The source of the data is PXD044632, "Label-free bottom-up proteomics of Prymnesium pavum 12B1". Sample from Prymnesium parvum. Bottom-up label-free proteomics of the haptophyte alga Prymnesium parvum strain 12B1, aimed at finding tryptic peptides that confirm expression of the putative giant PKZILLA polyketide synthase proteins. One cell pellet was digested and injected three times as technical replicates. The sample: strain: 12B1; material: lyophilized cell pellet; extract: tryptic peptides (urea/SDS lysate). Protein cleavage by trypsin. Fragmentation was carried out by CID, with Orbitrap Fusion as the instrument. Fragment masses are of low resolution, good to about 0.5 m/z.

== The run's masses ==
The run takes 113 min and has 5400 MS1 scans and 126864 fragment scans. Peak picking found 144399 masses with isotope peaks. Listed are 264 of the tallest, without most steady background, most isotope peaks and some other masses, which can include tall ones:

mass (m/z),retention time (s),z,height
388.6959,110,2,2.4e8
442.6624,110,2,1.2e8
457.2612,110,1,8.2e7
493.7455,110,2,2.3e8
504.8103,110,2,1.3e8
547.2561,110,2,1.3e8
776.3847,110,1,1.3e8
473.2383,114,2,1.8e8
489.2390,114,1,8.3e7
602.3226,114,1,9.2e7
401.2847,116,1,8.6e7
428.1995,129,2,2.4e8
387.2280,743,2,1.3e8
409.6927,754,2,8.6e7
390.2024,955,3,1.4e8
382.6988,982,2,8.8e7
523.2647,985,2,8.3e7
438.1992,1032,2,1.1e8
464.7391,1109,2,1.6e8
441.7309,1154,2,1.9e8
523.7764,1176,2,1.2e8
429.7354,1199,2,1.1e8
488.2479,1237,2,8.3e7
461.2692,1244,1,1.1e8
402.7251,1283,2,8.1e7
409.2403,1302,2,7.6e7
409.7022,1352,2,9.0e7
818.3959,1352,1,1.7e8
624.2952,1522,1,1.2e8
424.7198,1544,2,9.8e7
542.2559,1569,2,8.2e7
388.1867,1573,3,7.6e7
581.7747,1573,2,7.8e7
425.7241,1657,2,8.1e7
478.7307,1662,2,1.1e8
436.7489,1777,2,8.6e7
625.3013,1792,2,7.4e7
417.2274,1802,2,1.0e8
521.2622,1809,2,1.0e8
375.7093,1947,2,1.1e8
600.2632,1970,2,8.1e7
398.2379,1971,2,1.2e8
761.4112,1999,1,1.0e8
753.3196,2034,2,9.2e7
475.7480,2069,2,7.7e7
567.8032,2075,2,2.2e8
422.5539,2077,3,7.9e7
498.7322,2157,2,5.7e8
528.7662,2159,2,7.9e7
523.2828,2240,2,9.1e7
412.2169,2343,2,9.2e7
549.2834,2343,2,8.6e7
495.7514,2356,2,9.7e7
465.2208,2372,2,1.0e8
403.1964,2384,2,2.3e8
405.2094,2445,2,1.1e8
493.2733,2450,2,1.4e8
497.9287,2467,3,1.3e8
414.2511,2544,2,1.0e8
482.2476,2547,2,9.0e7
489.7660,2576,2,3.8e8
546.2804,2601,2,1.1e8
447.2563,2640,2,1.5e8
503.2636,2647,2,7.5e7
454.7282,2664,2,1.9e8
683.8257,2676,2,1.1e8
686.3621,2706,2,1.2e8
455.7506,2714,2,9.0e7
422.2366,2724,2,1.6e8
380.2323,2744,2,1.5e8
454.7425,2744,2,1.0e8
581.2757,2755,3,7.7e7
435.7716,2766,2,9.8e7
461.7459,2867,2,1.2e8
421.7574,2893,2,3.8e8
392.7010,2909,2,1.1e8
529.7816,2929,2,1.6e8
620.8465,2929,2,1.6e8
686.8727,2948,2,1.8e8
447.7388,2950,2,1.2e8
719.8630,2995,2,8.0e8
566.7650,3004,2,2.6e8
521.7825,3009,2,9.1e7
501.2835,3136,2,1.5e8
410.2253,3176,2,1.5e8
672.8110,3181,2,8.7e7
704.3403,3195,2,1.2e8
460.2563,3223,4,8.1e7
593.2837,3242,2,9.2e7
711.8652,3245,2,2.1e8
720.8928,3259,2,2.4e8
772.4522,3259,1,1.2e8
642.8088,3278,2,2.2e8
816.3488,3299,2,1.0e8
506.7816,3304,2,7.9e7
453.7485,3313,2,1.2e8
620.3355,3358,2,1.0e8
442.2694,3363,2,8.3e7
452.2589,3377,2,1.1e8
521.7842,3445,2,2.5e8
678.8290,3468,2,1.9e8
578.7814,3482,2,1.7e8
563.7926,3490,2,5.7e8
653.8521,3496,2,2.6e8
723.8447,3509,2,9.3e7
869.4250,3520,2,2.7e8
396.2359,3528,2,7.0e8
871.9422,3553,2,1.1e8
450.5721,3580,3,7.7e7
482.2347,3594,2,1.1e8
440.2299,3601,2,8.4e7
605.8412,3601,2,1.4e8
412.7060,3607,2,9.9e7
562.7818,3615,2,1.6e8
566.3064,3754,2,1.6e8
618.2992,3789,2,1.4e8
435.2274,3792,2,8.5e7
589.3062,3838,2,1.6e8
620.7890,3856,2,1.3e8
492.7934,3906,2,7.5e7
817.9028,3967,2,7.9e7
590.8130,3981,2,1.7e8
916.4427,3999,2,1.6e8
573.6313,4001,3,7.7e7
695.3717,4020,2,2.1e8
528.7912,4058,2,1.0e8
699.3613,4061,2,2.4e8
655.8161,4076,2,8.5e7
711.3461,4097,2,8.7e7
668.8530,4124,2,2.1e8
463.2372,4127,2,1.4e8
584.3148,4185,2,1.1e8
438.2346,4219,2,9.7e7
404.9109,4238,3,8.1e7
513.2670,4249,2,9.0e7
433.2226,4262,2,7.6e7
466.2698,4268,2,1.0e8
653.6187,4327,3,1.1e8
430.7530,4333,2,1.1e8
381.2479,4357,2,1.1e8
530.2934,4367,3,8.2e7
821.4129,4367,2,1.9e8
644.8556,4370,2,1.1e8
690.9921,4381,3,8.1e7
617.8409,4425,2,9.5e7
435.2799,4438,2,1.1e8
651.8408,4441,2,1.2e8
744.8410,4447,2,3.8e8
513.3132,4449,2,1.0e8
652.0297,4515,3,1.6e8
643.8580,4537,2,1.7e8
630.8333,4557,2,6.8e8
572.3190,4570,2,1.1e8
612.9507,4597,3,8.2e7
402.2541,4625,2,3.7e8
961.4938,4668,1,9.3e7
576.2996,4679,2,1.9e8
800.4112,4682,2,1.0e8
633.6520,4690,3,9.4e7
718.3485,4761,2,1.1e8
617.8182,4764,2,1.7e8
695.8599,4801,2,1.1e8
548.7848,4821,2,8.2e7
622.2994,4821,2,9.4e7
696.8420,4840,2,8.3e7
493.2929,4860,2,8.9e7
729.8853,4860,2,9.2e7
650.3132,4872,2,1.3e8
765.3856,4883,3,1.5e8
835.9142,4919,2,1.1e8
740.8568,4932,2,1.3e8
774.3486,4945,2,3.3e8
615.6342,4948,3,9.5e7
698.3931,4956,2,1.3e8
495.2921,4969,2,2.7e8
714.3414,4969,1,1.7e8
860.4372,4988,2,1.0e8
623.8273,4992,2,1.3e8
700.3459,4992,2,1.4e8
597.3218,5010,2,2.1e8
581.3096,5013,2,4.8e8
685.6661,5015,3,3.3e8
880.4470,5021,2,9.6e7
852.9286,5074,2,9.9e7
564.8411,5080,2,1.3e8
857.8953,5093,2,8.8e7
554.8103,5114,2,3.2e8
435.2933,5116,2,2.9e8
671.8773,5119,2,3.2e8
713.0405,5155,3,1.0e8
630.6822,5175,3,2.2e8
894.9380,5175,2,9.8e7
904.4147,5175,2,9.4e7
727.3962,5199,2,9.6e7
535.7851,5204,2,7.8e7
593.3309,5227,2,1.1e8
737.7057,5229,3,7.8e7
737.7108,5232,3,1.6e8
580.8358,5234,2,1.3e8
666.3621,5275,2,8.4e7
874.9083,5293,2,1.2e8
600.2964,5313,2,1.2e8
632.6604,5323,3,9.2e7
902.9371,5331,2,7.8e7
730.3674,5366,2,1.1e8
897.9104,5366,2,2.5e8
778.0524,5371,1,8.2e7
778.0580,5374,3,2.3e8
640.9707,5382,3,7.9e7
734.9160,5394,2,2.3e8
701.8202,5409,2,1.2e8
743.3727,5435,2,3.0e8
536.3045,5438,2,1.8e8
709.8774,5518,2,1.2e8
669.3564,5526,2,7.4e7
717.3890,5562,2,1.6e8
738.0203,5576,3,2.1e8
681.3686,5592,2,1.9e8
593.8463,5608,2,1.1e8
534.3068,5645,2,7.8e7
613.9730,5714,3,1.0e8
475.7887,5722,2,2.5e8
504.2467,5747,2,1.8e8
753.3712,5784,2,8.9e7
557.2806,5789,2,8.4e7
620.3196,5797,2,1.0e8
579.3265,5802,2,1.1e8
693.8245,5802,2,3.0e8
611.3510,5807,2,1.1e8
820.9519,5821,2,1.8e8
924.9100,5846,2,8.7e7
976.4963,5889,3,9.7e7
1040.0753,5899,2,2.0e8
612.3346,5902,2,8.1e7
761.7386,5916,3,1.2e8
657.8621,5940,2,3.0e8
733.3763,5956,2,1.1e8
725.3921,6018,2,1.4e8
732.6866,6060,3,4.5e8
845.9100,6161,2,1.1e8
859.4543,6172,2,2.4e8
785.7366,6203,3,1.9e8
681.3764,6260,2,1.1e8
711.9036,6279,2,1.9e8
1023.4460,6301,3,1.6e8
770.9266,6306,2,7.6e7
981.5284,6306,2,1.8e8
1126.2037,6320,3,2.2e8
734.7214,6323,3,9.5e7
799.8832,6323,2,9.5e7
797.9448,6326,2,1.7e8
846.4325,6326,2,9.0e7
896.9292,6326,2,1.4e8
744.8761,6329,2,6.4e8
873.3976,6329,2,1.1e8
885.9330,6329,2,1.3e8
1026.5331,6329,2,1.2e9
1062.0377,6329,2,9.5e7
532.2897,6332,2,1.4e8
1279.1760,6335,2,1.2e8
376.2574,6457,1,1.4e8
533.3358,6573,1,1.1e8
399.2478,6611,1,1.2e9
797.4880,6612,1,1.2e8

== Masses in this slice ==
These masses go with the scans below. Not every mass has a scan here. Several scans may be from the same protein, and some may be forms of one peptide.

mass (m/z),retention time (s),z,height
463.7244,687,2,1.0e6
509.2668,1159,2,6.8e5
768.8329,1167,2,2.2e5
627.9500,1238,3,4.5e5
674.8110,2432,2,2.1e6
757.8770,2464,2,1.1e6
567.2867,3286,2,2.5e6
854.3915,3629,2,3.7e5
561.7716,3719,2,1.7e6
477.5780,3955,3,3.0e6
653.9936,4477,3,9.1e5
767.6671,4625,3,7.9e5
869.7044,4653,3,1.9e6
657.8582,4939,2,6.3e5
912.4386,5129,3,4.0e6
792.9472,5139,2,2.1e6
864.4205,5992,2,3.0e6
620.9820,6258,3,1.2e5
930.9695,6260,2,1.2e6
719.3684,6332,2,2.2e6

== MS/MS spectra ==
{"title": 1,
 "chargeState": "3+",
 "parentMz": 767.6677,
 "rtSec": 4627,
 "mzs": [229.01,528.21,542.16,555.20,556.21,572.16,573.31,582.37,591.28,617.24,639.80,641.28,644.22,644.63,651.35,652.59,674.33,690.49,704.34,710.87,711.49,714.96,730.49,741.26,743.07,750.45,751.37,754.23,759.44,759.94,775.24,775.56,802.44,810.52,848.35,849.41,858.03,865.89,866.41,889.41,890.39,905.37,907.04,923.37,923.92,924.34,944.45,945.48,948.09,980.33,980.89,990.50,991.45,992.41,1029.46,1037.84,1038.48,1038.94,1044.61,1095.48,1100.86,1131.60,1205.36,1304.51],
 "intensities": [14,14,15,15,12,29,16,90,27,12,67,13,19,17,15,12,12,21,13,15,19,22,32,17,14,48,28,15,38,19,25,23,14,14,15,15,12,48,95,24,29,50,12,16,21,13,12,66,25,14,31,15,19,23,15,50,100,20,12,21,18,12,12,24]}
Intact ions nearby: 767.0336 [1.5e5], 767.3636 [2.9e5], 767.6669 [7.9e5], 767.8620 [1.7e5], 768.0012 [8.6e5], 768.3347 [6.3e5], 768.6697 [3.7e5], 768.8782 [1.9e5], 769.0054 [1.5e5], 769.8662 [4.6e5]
Interpreted peaks:
* 542.16 = y4
* 802.44 = y6
* 889.41 = y7
* 865.89 = y15++
* 923.37 = y16++
* 980.33 = y17++
* 1037.84 = y18++
* 572.16 = b5
* 750.45 = b14++
* 555.20 = b5-NH3
* 651.35 = b6-H2O
* 866.41 = b8-H2O
* 641.28 = b12-H2O++ or a6
What it could be:
- LNDNDPTNDGKDLSEMYMTK | fairly high, 90%
Protein: Calmodulin (AB1Y20_019248, A0AB34JUG6)

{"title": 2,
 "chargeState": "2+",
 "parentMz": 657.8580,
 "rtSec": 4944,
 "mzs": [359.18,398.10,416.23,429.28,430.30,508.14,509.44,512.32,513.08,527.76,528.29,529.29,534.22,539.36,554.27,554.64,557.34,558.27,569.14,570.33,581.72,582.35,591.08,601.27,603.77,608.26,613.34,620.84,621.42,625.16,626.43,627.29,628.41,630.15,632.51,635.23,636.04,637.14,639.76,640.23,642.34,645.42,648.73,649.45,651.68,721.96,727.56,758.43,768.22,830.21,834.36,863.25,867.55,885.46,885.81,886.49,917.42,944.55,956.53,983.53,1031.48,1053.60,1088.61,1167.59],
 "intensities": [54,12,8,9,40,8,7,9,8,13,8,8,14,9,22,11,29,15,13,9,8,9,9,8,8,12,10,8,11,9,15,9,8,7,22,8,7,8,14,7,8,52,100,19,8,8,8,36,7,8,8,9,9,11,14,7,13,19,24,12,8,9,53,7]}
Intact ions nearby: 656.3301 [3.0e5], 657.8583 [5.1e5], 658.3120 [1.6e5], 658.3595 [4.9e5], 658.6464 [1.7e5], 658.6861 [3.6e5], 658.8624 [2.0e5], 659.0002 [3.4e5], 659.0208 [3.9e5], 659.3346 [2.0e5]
Interpreted peaks:
* 359.18 = y3
* 430.30 = y4
* 645.42 = y6
* 758.43 = y7
* 944.55 = y8
* 1031.48 = y9
* 1088.61 = y10
* 601.27 = y11++
* 557.34 = b5
* 885.46 = b8
* 956.53 = b9
* 1053.60 = b10
* 539.36 = b5-H2O
* 867.55 = b8-H2O
* 648.73 = prec-H2O++
What it could be:
- IIGSWLSQAPSR | high, 99%
Protein: NADP-dependent oxidoreductase domain-containing protein (AB1Y20_004004, A0AB34J866)

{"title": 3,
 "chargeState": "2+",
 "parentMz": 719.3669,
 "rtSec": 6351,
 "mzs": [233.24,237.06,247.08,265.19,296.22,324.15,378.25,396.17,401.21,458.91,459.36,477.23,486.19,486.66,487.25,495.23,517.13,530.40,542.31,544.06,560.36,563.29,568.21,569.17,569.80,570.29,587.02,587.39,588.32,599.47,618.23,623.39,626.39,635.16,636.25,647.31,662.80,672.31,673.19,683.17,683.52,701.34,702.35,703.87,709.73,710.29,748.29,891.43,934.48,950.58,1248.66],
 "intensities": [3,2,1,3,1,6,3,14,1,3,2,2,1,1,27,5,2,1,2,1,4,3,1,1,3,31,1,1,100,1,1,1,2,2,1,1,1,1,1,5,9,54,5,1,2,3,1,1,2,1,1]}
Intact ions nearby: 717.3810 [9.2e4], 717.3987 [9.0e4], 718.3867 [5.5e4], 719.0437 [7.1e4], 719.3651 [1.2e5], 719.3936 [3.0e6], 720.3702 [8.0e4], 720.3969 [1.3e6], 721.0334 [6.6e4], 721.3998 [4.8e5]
Interpreted peaks: -
What it could be: unidentified

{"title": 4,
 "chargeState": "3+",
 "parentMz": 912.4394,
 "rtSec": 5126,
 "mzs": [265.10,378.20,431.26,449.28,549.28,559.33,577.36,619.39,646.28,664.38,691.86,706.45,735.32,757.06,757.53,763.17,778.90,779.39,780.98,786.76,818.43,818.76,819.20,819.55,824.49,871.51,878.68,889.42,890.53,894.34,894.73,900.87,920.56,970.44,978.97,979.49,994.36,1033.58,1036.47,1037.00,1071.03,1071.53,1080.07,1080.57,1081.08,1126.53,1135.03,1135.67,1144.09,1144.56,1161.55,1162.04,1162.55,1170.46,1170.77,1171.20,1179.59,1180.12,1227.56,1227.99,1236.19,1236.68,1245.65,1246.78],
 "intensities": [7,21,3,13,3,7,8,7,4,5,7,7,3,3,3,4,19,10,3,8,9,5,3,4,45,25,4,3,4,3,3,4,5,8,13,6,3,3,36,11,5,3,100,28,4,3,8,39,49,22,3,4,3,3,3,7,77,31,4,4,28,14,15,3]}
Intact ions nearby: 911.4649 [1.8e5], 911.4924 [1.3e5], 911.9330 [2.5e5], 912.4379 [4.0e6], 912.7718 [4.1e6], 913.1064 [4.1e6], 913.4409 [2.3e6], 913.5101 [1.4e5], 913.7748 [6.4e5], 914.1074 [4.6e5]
Interpreted peaks:
* 619.39 = y5
* 706.45 = y6
* 920.56 = y8
* 1033.58 = y9
* 691.86 = y12++
* 735.32 = y13++
* 778.90 = y14++
* 871.51 = y16++
* 978.97 = y18++
* 1036.47 = y19++
* 1080.07 = y20++
* 1144.09 = y21++
* 786.76 = y22+++
* 1236.19 = y23++
* 824.49 = y23+++
* 265.10 = b2
* 378.20 = b3
* 449.28 = b4
* 577.36 = b5
* 664.38 = b6
* 779.39 = b7
* 1135.03 = y21-H2O++
* 431.26 = b4-H2O
* 559.33 = b5-H2O
* 889.42 = b8-H2O
* 1161.55 = b11-H2O
* 1162.55 = b11-NH3
* 1179.59 = b11 or y22++
* 1245.65 = y11 or b23++
What it could be:
- TYLAQSDQSGQSSHPDLTLSPEFVK | high, 99%
Protein: DNA/RNA-binding protein Alba-like domain-containing protein (AB1Y20_020236, A0AB34JXC9)

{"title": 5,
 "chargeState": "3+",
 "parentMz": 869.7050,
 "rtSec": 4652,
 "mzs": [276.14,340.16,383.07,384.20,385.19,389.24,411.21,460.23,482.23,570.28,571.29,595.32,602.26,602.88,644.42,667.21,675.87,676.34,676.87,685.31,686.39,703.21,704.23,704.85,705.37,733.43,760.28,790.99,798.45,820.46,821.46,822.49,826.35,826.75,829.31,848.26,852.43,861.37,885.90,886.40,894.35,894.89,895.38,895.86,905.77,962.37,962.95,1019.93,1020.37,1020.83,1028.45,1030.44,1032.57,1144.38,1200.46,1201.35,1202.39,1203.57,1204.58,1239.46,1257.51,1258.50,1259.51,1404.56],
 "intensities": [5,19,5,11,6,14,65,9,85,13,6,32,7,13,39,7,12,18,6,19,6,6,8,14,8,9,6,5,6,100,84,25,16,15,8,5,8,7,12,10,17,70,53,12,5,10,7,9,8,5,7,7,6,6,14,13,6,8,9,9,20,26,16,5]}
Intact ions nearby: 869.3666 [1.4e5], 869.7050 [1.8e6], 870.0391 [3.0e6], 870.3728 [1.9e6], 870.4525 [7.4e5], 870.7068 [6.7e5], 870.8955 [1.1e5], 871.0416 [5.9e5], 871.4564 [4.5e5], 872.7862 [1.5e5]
Interpreted peaks: -
What it could be: none found

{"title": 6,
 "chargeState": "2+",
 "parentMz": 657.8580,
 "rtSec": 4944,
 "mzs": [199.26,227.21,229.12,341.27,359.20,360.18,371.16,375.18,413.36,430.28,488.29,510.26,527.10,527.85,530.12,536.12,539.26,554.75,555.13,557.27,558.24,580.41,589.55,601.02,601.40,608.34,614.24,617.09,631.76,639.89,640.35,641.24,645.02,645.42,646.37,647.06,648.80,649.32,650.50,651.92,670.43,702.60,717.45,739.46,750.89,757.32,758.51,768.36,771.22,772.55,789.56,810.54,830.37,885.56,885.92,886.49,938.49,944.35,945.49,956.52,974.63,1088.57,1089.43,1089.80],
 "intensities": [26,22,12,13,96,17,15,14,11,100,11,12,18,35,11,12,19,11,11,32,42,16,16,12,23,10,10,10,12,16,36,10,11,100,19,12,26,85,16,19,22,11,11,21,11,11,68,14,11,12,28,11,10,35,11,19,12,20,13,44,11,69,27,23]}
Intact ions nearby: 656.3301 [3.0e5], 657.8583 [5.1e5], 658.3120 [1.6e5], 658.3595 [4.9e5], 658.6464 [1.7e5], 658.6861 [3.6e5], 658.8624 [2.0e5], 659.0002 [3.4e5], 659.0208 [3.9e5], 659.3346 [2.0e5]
Same precursor as scan 2 and at about the same time. The peaks in common include scan 2's b8, b9, y3, y4, y6, y7, y10 and y11++.
Interpreted peaks:
* 359.20 = y3
* 430.28 = y4
* 558.24 = y5
* 645.42 = y6
* 758.51 = y7
* 1088.57 = y10
* 601.40 = y11++
* 227.21 = b2
* 371.16 = b4
* 557.27 = b5
* 670.43 = b6
* 885.56 = b8
* 956.52 = b9
* 341.27 = y3-H2O
* 539.26 = b5-H2O
* 739.46 = b7-H2O
* 938.49 = b9-H2O
* 199.26 = a2
* 648.80 = prec-H2O++
* 360.18 = y3 M+1
* 646.37 = y6 M+1
* 1089.43 = y10 M+1
What it could be:
- IIGSWLSQAPSR | high, 99%
Protein: NADP-dependent oxidoreductase domain-containing protein (AB1Y20_004004, A0AB34J866)

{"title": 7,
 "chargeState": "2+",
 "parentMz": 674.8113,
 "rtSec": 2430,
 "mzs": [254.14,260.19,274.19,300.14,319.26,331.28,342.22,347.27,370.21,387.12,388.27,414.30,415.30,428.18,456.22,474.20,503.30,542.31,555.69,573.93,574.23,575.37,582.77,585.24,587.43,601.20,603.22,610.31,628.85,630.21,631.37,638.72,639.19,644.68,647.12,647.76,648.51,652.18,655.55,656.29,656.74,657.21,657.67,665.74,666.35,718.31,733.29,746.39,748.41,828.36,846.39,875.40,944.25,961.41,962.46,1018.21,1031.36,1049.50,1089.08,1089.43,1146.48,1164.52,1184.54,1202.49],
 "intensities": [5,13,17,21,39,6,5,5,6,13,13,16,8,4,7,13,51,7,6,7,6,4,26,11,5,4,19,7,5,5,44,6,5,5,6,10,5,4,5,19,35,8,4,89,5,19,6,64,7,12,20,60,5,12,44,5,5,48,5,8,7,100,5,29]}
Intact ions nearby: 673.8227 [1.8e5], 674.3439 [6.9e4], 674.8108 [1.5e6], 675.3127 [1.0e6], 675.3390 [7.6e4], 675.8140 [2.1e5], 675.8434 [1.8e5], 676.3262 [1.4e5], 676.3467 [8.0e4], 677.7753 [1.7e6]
Interpreted peaks:
* 260.19 = y2
* 388.27 = y3
* 503.30 = y4
* 631.37 = y6
* 746.39 = y7
* 875.40 = y8
* 962.46 = y9
* 1049.50 = y10
* 1164.52 = y11
* 582.77 = y11++
* 300.14 = b3
* 387.12 = b4
* 474.20 = b5
* 603.22 = b6
* 718.31 = b7
* 846.39 = b9
* 961.41 = b10
* 1089.43 = b11
* 1202.49 = b12
* 1146.48 = y11-H2O
* 456.22 = b5-H2O
* 585.24 = b6-H2O
* 828.36 = b9-H2O
* 1184.54 = b12-H2O
* 665.74 = prec-H2O++
What it could be:
- AIDSSEDGADQLK | high, 99%
Protein: HMG box domain-containing protein (AB1Y20_004673, A0AB34IY76)

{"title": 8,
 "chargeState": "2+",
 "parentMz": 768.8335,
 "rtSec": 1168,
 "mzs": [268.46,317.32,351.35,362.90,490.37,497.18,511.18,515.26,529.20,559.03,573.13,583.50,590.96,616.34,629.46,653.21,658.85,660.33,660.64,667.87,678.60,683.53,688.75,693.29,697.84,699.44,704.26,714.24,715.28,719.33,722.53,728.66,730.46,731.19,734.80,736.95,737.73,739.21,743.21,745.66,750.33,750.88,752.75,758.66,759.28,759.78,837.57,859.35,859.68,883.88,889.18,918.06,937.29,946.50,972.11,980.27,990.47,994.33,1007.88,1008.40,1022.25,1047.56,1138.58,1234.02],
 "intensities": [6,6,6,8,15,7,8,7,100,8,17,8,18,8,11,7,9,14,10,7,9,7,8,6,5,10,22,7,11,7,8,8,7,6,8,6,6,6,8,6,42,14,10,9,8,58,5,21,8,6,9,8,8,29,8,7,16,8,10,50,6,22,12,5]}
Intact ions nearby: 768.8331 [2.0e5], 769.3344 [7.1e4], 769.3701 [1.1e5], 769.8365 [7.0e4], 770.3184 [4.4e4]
Interpreted peaks:
* 529.20 = y5
* 745.66 = y7
* 859.35 = y9
* 946.50 = y10
* 1047.56 = y11
* 667.87 = y14++
* 490.37 = b5
* 1008.40 = b11
* 317.32 = y3-H2O
* 511.18 = y5-H2O
* 573.13 = b6-H2O
* 660.33 = b7-H2O
* 990.47 = b11-H2O
* 759.78 = prec-H2O++
What it could be:
- DSTGETSGGDTPPSTK | high, 99%
Protein: HMG box domain-containing protein (AB1Y20_004673, A0AB34IY76)

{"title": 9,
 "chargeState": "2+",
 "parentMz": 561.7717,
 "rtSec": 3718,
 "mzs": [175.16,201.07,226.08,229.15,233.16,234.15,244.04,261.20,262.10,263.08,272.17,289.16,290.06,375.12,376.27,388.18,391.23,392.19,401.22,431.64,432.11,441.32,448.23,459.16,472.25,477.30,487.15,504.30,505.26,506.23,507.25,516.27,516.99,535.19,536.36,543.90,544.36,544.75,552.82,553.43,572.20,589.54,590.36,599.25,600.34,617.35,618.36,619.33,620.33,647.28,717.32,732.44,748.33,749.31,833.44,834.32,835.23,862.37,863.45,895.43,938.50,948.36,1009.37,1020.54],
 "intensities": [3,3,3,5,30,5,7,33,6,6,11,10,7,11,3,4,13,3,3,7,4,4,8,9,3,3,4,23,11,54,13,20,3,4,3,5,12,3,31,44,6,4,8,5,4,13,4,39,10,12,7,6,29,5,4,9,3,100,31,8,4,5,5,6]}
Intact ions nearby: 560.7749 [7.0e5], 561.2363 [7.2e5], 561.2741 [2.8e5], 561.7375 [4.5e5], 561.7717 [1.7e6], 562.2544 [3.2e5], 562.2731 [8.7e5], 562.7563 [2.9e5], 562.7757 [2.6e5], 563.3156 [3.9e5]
Interpreted peaks:
* 175.16 = y1
* 391.23 = y3
* 506.23 = y4
* 619.33 = y5
* 748.33 = y6
* 862.37 = y7
* 261.20 = b2
* 504.30 = b4
* 617.35 = b5
* 732.44 = b6
* 833.44 = b7
* 948.36 = b8
* 272.17 = y2-H2O
* 487.15 = b4-NH3
* 599.25 = b5-H2O
* 233.16 = a2
* 375.12 = b3 or y6++
* 552.82 = prec-H2O++
* 392.19 = y3 M+1
* 507.25 = y4 M+1
* 618.36 = b5 M+1
* 620.33 = y5 M+1
* 749.31 = y6 M+1
* 863.45 = y7 M+1
What it could be:
- LFNEIDTDR | high, 99%
Protein: Calmodulin (AB1Y20_019248, A0AB34JUG6)

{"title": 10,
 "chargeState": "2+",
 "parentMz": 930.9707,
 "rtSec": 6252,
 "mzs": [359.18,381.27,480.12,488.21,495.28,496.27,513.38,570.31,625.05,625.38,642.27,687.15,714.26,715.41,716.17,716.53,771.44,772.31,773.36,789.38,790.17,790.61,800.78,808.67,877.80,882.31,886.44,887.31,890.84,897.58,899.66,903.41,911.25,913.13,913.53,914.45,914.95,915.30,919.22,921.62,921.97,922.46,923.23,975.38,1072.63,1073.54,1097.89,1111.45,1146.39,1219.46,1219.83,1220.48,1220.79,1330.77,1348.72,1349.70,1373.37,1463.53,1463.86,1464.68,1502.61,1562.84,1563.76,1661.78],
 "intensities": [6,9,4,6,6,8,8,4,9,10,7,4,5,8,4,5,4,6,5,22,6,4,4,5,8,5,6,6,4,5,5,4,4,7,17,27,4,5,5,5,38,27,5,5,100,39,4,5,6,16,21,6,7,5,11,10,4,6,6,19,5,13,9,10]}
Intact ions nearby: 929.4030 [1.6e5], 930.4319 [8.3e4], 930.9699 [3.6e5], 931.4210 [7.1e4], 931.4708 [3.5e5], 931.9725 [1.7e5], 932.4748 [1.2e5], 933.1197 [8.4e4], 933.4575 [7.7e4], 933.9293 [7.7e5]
Interpreted peaks:
* 359.18 = y3
* 715.41 = y7
* 1072.63 = y10
* 1219.83 = y11
* 1348.72 = y12
* 1463.86 = y13
* 1562.84 = y14
* 1661.78 = y15
* 513.38 = b5
* 642.27 = b6
* 789.38 = b7
* 886.44 = b8
* 1146.39 = b10
* 1502.61 = b14
* 570.31 = y5-NH3
* 1330.77 = y12-H2O
* 381.27 = b4-NH3
* 495.28 = b5-H2O
* 496.27 = b5-NH3
* 625.38 = b6-NH3
* 771.44 = b7-H2O
* 772.31 = b7-NH3
* 921.97 = prec-H2O++
* 1073.54 = y10 M+1
* 1349.70 = y12 M+1
* 1563.76 = y14 M+1
What it could be:
- QAVVDEFPEMGAVEIVK | high, 99%
Protein: HMG box domain-containing protein (AB1Y20_004673, A0AB34IY76)

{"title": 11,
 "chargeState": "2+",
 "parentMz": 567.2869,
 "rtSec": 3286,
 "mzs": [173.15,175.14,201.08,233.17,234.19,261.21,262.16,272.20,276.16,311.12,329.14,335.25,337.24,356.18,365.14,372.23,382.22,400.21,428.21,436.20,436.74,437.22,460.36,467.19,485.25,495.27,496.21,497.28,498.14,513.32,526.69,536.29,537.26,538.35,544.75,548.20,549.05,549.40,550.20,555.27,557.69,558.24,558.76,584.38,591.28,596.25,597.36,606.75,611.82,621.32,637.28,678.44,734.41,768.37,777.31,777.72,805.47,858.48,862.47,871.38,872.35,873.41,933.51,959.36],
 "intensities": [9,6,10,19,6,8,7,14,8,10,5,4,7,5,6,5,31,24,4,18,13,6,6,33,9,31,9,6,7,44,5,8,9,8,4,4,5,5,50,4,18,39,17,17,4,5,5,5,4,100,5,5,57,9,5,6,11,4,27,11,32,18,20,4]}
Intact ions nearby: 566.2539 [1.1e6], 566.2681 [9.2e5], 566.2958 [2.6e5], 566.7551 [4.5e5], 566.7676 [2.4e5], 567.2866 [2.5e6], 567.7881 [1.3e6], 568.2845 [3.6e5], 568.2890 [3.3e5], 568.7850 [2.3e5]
Interpreted peaks:
* 175.14 = y1
* 276.16 = y2
* 436.20 = y3
* 550.20 = y4
* 621.32 = y5
* 734.41 = y6
* 805.47 = y7
* 862.47 = y8
* 933.51 = y9
* 467.19 = y9++
* 201.08 = b2
* 272.20 = b3
* 329.14 = b4
* 400.21 = b5
* 513.32 = b6
* 584.38 = b7
* 858.48 = b9
* 959.36 = b10
* 382.22 = b5-H2O
* 495.27 = b6-H2O
* 173.15 = a2
* 372.23 = a5
* 311.12 = b4-H2O or y5++
* 558.24 = prec-H2O++
* 496.21 = b6-H2O M+1
What it could be:
- SLAGAIANC(cam)TR | high, 99%
Protein: DNA/RNA-binding protein Alba-like domain-containing protein (AB1Y20_020236, A0AB34JXC9)

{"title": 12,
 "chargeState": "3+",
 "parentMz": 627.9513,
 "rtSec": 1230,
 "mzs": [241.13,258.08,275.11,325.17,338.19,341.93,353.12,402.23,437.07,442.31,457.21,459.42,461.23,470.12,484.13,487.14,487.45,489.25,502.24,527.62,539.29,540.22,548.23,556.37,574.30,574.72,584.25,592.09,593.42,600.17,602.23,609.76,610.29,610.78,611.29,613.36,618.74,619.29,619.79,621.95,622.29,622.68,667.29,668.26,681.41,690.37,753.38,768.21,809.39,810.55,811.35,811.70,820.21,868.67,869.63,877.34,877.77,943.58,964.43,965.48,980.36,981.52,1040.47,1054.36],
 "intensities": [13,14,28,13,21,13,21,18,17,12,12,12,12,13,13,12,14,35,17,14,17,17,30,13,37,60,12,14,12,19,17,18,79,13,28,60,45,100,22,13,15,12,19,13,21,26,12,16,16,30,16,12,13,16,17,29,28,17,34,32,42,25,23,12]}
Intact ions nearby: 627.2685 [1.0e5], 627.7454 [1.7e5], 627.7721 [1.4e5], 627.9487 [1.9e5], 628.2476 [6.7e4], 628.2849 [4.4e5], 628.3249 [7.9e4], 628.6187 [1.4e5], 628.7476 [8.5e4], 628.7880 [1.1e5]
Interpreted peaks:
* 402.23 = y4
* 539.29 = y5
* 610.29 = y6
* 681.41 = y7
* 810.55 = y8
* 470.12 = y9++
* 1054.36 = y10
* 877.34 = y16++
* 602.23 = b5
* 943.58 = b8
* 820.21 = b15++
* 868.67 = b16++ or y16-H2O++
* 622.29 = prec-H2O+++
What it could be:
- KQEDTPEDEEAAHSAPK | high, 99%
Protein: GDT1 family protein (AB1Y20_001253, A0AB34K929)

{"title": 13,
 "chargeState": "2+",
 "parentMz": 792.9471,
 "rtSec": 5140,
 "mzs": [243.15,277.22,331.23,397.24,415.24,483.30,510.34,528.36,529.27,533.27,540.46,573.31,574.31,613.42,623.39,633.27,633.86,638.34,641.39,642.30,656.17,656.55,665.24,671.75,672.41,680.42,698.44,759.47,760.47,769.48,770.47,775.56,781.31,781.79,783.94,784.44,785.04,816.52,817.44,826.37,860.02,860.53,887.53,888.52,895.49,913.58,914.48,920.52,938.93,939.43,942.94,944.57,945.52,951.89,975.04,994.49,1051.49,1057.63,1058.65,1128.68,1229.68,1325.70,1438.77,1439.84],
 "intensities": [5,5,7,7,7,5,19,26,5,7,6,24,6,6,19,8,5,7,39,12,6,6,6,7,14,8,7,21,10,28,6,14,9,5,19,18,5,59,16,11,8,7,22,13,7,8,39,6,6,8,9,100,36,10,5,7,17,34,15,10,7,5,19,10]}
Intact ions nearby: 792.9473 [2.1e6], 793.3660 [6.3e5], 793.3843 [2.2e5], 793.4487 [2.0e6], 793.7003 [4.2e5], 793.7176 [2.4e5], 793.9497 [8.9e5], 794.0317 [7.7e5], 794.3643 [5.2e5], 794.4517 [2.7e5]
Interpreted peaks:
* 331.23 = y3
* 573.31 = y5
* 672.41 = y6
* 759.47 = y7
* 816.52 = y8
* 887.53 = y9
* 944.57 = y10
* 1057.63 = y11
* 1128.68 = y12
* 1229.68 = y13
* 243.15 = b2
* 528.36 = b5
* 641.39 = b6
* 698.44 = b7
* 769.48 = b8
* 826.37 = b9
* 913.58 = b10
* 1325.70 = b14
* 1438.77 = b15
* 510.34 = b5-H2O
* 623.39 = b6-H2O
* 680.42 = b7-H2O
* 895.49 = b10-H2O
* 994.49 = b11-H2O
* 613.42 = a6
* 783.94 = prec-H2O++
* 529.27 = b5 M+1
* 574.31 = y5 M+1
* 642.30 = b6 M+1
* 760.47 = y7 M+1
* 770.47 = b8 M+1
* 817.44 = y8 M+1
* 888.52 = y9 M+1
* 945.52 = y10 M+1
* 1058.65 = y11 M+1
* 1439.84 = b15 M+1
What it could be:
- IELTAIGAGSVNQAIK | high, 99%
Protein: DNA/RNA-binding protein Alba-like domain-containing protein (AB1Y20_020236, A0AB34JXC9)

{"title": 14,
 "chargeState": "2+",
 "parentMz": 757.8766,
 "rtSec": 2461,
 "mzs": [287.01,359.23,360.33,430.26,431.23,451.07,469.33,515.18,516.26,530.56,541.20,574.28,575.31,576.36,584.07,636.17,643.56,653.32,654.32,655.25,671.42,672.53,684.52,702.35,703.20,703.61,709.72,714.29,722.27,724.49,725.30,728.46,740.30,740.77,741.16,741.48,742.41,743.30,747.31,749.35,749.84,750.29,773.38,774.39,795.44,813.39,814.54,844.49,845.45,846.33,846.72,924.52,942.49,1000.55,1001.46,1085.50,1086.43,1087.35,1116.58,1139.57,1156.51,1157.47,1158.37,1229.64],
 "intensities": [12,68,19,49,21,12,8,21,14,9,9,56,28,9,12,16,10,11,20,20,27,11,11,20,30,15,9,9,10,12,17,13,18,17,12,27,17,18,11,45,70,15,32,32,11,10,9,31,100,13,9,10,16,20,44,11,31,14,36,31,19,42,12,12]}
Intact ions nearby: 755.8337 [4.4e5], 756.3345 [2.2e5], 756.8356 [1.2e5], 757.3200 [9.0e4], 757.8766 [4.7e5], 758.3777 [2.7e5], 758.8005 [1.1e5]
Interpreted peaks:
* 359.23 = y3
* 430.26 = y4
* 574.28 = y6
* 702.35 = y7
* 773.38 = y8
* 844.49 = y9
* 1000.55 = y11
* 287.01 = b3
* 515.18 = b5
* 671.42 = b7
* 813.39 = b9
* 1085.50 = b12
* 1156.51 = b13
* 653.32 = b7-H2O
* 654.32 = b7-NH3
* 725.30 = b8-NH3
* 795.44 = b9-H2O
* 924.52 = b10-NH3
* 1139.57 = b13-NH3
* 749.35 = prec-H2O++
* 749.84 = prec-NH3++
* 360.33 = y3 M+1
* 575.31 = y6 M+1
* 672.53 = b7 M+1
What it could be:
- TGQLDGVAAQGSAPSR | high, 99%
Protein: Uncharacterized protein (AB1Y20_003256, A0AB34JCT0)

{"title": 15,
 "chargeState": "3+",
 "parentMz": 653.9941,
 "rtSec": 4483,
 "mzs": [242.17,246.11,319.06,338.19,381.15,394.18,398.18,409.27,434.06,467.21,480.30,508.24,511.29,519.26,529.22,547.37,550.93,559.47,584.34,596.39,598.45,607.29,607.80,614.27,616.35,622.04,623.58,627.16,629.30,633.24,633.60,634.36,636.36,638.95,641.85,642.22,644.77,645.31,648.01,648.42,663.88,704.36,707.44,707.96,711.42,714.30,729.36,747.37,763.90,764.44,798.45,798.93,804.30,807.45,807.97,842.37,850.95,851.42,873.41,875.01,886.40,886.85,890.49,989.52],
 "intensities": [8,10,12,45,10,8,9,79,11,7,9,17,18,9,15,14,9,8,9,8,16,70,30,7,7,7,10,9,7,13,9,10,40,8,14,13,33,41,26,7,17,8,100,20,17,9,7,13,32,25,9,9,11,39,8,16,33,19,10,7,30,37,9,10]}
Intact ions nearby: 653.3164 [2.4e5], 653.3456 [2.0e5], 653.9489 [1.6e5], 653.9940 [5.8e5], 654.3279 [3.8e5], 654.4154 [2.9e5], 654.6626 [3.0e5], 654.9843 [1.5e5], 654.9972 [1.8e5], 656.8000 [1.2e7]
Interpreted peaks:
* 607.29 = y11++
* 663.88 = y12++
* 707.44 = y13++
* 763.90 = y14++
* 807.45 = y15++
* 850.95 = y16++
* 886.85 = y17++
* 434.06 = b5
* 547.37 = b6
* 747.37 = b8
* 242.17 = b3-H2O
* 529.22 = b6-H2O
* 616.35 = b7-H2O
* 729.36 = b8-H2O
* 648.01 = prec-H2O+++
What it could be:
- TSASSLSIPFTTHSAEAPR | fairly high, 90%
Protein: V-type proton ATPase subunit S1/VOA1 transmembrane domain-containing protein (AB1Y20_020438, A0AB34JTP4)

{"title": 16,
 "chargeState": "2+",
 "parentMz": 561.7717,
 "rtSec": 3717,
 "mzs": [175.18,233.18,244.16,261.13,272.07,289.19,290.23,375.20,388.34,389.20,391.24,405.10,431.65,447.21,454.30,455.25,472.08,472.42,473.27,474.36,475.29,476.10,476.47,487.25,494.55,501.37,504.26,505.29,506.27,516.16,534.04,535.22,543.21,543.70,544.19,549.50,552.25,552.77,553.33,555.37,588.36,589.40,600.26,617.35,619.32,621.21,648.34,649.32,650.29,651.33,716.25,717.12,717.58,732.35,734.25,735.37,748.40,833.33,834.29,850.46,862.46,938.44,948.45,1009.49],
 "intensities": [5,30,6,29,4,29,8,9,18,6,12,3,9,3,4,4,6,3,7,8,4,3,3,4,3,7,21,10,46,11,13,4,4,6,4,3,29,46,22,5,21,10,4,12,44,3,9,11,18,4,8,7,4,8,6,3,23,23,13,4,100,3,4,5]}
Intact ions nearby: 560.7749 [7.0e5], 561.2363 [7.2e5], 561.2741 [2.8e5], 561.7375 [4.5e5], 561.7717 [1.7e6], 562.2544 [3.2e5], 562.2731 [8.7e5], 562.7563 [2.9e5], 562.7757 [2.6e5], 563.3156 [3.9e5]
The same precursor as scan 9 and at about the same time. Recurring here: scan 9's b7, b8, y1, y3, y4, y5, y6 and y7.
Interpreted peaks:
* 175.18 = y1
* 391.24 = y3
* 506.27 = y4
* 619.32 = y5
* 748.40 = y6
* 862.46 = y7
* 431.65 = y7++
* 1009.49 = y8
* 261.13 = b2
* 375.20 = b3
* 504.26 = b4
* 617.35 = b5
* 732.35 = b6
* 833.33 = b7
* 948.45 = b8
* 272.07 = y2-H2O
* 487.25 = b4-NH3
* 600.26 = b5-NH3
* 233.18 = a2
* 552.77 = prec-H2O++
* 834.29 = b7 M+1
What it could be:
- LFNEIDTDR | high, 99%
Protein: Calmodulin (AB1Y20_019248, A0AB34JUG6)

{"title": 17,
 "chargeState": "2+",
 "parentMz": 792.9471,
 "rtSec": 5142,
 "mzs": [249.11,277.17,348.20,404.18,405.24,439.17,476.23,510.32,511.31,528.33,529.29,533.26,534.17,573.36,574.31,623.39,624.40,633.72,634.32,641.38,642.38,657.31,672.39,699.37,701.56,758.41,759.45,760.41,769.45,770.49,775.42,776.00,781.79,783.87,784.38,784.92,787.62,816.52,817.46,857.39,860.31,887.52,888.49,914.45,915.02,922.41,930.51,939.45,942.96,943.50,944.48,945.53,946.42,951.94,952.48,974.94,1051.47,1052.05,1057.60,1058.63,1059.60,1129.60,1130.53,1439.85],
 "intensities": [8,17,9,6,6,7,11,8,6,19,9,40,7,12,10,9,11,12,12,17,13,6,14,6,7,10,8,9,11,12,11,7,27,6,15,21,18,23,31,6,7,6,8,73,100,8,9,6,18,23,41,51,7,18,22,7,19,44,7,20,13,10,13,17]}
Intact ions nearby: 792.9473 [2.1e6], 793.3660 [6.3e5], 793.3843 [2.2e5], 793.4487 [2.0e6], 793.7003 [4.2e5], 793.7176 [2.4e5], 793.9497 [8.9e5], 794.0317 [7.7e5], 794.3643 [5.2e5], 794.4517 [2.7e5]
The same precursor as scan 13 and at about the same time. The peaks in common include that scan's b8, y5, y6, y7, y8, y9, y10 and y11.
Interpreted peaks:
* 573.36 = y5
* 672.39 = y6
* 759.45 = y7
* 816.52 = y8
* 887.52 = y9
* 944.48 = y10
* 1057.60 = y11
* 528.33 = b5
* 641.38 = b6
* 769.45 = b8
* 439.17 = b4-H2O
* 510.32 = b5-H2O
* 623.39 = b6-H2O
* 624.40 = b6-NH3
* 783.87 = prec-H2O++
* 529.29 = b5 M+1
What it could be:
- IELTAIGAGSVNQAIK | fairly high, 90%
Protein: DNA/RNA-binding protein Alba-like domain-containing protein (AB1Y20_020236, A0AB34JXC9)

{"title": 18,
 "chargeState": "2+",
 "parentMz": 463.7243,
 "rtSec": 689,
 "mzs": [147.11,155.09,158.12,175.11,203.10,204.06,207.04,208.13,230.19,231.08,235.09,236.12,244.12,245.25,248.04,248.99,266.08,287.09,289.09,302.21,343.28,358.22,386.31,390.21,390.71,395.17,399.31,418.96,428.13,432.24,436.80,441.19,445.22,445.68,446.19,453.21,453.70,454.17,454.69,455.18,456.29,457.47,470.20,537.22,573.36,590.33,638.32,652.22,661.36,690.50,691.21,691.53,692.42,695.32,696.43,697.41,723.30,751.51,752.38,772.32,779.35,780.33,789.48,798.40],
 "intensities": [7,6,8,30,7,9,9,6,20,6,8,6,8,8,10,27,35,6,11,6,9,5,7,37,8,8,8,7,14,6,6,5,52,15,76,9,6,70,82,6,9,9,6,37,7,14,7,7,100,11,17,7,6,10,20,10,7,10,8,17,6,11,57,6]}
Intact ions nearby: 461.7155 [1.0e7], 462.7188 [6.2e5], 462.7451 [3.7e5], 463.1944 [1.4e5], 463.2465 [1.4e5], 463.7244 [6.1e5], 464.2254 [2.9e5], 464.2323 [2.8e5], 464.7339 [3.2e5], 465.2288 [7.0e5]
Interpreted peaks:
* 147.11 = y1
* 204.06 = y2
* 390.21 = y3
* 590.33 = y5
* 661.36 = y6
* 789.48 = y7
* 395.17 = y7++
* 266.08 = b2
* 537.22 = b5
* 723.30 = b6
* 780.33 = b7
* 772.32 = y7-NH3
* 248.04 = b2-H2O
* 695.32 = a6
* 454.69 = prec-H2O++
What it could be:
- HQAAEWGK | high, 99%
Protein: HMG box domain-containing protein (AB1Y20_004673, A0AB34IY76)

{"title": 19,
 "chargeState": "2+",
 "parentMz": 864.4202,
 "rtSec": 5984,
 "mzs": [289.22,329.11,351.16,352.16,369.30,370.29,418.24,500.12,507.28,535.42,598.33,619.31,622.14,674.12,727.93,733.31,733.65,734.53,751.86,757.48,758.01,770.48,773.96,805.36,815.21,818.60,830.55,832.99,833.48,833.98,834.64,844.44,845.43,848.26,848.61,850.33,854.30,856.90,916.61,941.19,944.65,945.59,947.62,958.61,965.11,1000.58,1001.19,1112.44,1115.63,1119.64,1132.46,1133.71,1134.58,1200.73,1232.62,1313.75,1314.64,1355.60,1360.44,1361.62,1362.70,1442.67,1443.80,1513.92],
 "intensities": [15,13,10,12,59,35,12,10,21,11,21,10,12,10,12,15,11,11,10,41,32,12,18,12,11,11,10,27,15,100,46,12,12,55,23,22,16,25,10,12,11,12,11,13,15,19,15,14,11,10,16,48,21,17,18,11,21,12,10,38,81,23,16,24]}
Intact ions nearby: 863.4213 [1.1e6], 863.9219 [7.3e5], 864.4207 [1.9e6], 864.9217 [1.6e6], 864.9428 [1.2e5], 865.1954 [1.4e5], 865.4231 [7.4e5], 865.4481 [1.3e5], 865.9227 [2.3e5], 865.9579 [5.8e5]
Interpreted peaks: -
What it could be: unassigned

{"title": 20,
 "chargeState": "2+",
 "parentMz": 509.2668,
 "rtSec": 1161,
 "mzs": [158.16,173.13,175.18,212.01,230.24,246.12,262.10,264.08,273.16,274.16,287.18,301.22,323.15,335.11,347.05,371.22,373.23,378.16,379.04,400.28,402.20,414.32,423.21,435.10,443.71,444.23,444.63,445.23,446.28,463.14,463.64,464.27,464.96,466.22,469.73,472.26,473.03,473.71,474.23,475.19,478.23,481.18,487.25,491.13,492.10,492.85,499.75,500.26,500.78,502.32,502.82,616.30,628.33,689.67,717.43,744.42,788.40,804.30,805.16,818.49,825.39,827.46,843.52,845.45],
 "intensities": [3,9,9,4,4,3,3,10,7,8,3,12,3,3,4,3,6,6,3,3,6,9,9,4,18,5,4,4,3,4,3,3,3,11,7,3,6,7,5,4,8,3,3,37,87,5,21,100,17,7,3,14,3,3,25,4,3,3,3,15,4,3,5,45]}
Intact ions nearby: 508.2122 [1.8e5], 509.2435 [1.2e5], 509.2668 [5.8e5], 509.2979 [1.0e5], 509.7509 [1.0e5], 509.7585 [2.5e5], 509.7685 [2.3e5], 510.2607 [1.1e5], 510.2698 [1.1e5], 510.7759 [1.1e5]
Interpreted peaks:
* 175.18 = y1
* 274.16 = y2
* 373.23 = y3
* 502.32 = y4
* 616.30 = y5
* 717.43 = y6
* 788.40 = y7
* 845.45 = y8
* 423.21 = y8++
* 173.13 = b2
* 230.24 = b3
* 301.22 = b4
* 402.20 = b5
* 744.42 = b8
* 843.52 = b9
* 158.16 = y1-NH3
* 827.46 = y8-H2O
* 414.32 = y8-H2O++
* 628.33 = b7-NH3
* 825.39 = b9-H2O
* 273.16 = a4
* 500.26 = prec-H2O++
What it could be:
- ATGATNEVVR | high, 99%
Protein: NADP-dependent oxidoreductase domain-containing protein (AB1Y20_004004, A0AB34J866)

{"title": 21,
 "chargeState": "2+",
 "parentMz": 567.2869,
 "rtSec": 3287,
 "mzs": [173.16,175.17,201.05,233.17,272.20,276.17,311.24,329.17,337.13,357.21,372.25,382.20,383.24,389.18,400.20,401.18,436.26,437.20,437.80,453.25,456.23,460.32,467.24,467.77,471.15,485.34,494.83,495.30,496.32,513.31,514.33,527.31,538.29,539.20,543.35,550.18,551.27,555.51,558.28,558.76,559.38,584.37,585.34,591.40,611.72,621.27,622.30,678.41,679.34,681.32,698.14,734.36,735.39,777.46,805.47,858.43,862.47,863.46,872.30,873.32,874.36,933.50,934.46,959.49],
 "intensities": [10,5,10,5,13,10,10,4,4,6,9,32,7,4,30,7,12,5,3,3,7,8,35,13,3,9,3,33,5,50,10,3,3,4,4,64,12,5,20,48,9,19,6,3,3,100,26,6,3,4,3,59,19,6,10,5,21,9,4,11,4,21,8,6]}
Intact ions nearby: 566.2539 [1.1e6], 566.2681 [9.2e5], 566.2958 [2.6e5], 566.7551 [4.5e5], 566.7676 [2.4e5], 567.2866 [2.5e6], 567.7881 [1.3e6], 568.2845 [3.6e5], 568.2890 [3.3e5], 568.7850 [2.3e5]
Same precursor as scan 11 and at about the same time. Shared peaks include scan 11's y3, y4, y5, y6, y7, y8, y9 and y9++.
Interpreted peaks:
* 175.17 = y1
* 276.17 = y2
* 436.26 = y3
* 550.18 = y4
* 621.27 = y5
* 734.36 = y6
* 805.47 = y7
* 862.47 = y8
* 933.50 = y9
* 467.24 = y9++
* 201.05 = b2
* 272.20 = b3
* 329.17 = b4
* 400.20 = b5
* 513.31 = b6
* 584.37 = b7
* 858.43 = b9
* 959.49 = b10
* 382.20 = b5-H2O
* 495.30 = b6-H2O
* 681.32 = b8-NH3
* 173.16 = a2
* 372.25 = a5
* 485.34 = a6
* 311.24 = b4-H2O or y5++
* 558.76 = prec-H2O++
* 383.24 = b5-H2O M+1
* 401.18 = b5 M+1
* 496.32 = b6-H2O M+1
* 514.33 = b6 M+1
* 551.27 = y4 M+1
* 585.34 = b7 M+1
* 622.30 = y5 M+1
* 735.39 = y6 M+1
* 863.46 = y8 M+1
* 934.46 = y9 M+1
What it could be:
- SLAGAIANC(cam)TR | high, 99%
Protein: DNA/RNA-binding protein Alba-like domain-containing protein (AB1Y20_020236, A0AB34JXC9)

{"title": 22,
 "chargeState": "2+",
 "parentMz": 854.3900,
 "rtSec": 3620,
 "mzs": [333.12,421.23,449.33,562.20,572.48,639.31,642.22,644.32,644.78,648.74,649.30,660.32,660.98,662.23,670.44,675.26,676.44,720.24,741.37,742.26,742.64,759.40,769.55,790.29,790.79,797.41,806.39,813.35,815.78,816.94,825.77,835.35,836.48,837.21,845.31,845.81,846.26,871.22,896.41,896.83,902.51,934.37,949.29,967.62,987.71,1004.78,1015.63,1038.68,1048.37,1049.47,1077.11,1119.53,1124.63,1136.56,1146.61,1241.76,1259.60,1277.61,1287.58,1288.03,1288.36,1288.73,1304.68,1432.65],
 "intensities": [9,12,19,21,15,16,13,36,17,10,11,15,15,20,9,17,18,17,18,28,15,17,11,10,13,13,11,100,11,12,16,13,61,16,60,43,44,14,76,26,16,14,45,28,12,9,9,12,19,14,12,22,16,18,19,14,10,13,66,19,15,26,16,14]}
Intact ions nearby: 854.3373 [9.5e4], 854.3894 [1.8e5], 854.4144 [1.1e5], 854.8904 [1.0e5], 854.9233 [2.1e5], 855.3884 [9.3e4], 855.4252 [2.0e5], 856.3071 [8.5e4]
Interpreted peaks:
* 333.12 = y3
* 949.29 = y9
* 1048.37 = y10
* 1119.53 = y11
* 1287.58 = y13
* 644.32 = y13++
* 421.23 = b4
* 660.32 = b7
* 759.40 = b8
* 1304.68 = b13
* 642.22 = b7-H2O
* 741.37 = b8-H2O
* 845.31 = prec-H2O++
* 1049.47 = y10 M+1
What it could be:
- YLGSPAAVDDADEASAR | fairly high, 90%
Protein: NADP-dependent oxidoreductase domain-containing protein (AB1Y20_004004, A0AB34J866)

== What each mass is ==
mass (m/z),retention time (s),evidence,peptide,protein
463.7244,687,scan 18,HQAAEWGK,HMG box domain-containing protein (A0AB34IY76)
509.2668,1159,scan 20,ATGATNEVVR,NADP-dependent oxidoreductase domain-containing protein (A0AB34J866)
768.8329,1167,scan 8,DSTGETSGGDTPPSTK,HMG box domain-containing protein (A0AB34IY76)
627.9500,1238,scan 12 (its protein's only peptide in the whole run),KQEDTPEDEEAAHSAPK,GDT1 family protein (A0AB34K929) (rests on one peptide)
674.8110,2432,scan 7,AIDSSEDGADQLK,HMG box domain-containing protein (A0AB34IY76)
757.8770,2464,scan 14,TGQLDGVAAQGSAPSR,Uncharacterized protein (A0AB34JCT0)
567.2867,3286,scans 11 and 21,SLAGAIANC(cam)TR,DNA/RNA-binding protein Alba-like domain-containing protein (A0AB34JXC9)
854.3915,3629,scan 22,YLGSPAAVDDADEASAR,NADP-dependent oxidoreductase domain-containing protein (A0AB34J866)
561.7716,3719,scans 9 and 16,LFNEIDTDR,Calmodulin (A0AB34JUG6)
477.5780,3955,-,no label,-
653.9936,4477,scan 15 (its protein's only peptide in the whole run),TSASSLSIPFTTHSAEAPR,V-type proton ATPase subunit S1/VOA1 transmembrane domain-containing protein (A0AB34JTP4) (rests on one peptide)
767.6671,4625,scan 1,LNDNDPTNDGKDLSEMYMTK,Calmodulin (A0AB34JUG6)
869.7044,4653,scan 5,no label,-
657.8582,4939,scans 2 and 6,IIGSWLSQAPSR,NADP-dependent oxidoreductase domain-containing protein (A0AB34J866)
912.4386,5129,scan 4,TYLAQSDQSGQSSHPDLTLSPEFVK,DNA/RNA-binding protein Alba-like domain-containing protein (A0AB34JXC9)
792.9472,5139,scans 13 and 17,IELTAIGAGSVNQAIK,DNA/RNA-binding protein Alba-like domain-containing protein (A0AB34JXC9)
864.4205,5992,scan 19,no label,-
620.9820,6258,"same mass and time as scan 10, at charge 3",QAVVDEFPEMGAVEIVK,HMG box domain-containing protein (A0AB34IY76)
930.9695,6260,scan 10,QAVVDEFPEMGAVEIVK,HMG box domain-containing protein (A0AB34IY76)
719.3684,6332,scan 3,no label,-

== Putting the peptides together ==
- Scans 1, 9 and 16: 2 peptides of Calmodulin (AB1Y20_019248, A0AB34JUG6). These scans cover residues 408-416 and 448-467 of its 499 residues.
- Scans 2, 6, 20 and 22: 3 peptides of NADP-dependent oxidoreductase domain-containing protein (AB1Y20_004004, A0AB34J866). These scans cover residues 71-80, 158-169 and 334-350 of its 475 residues.
- Scans 4, 11, 13, 17 and 21: 3 peptides of DNA/RNA-binding protein Alba-like domain-containing protein (AB1Y20_020236, A0AB34JXC9). These scans cover residues 119-143, 188-198 and 203-218 of its 266 residues.
- Scans 7, 8, 10 and 18: 4 peptides of HMG box domain-containing protein (AB1Y20_004673, A0AB34IY76). These scans cover residues 175-187, 274-298 and 342-357 of its 498 residues.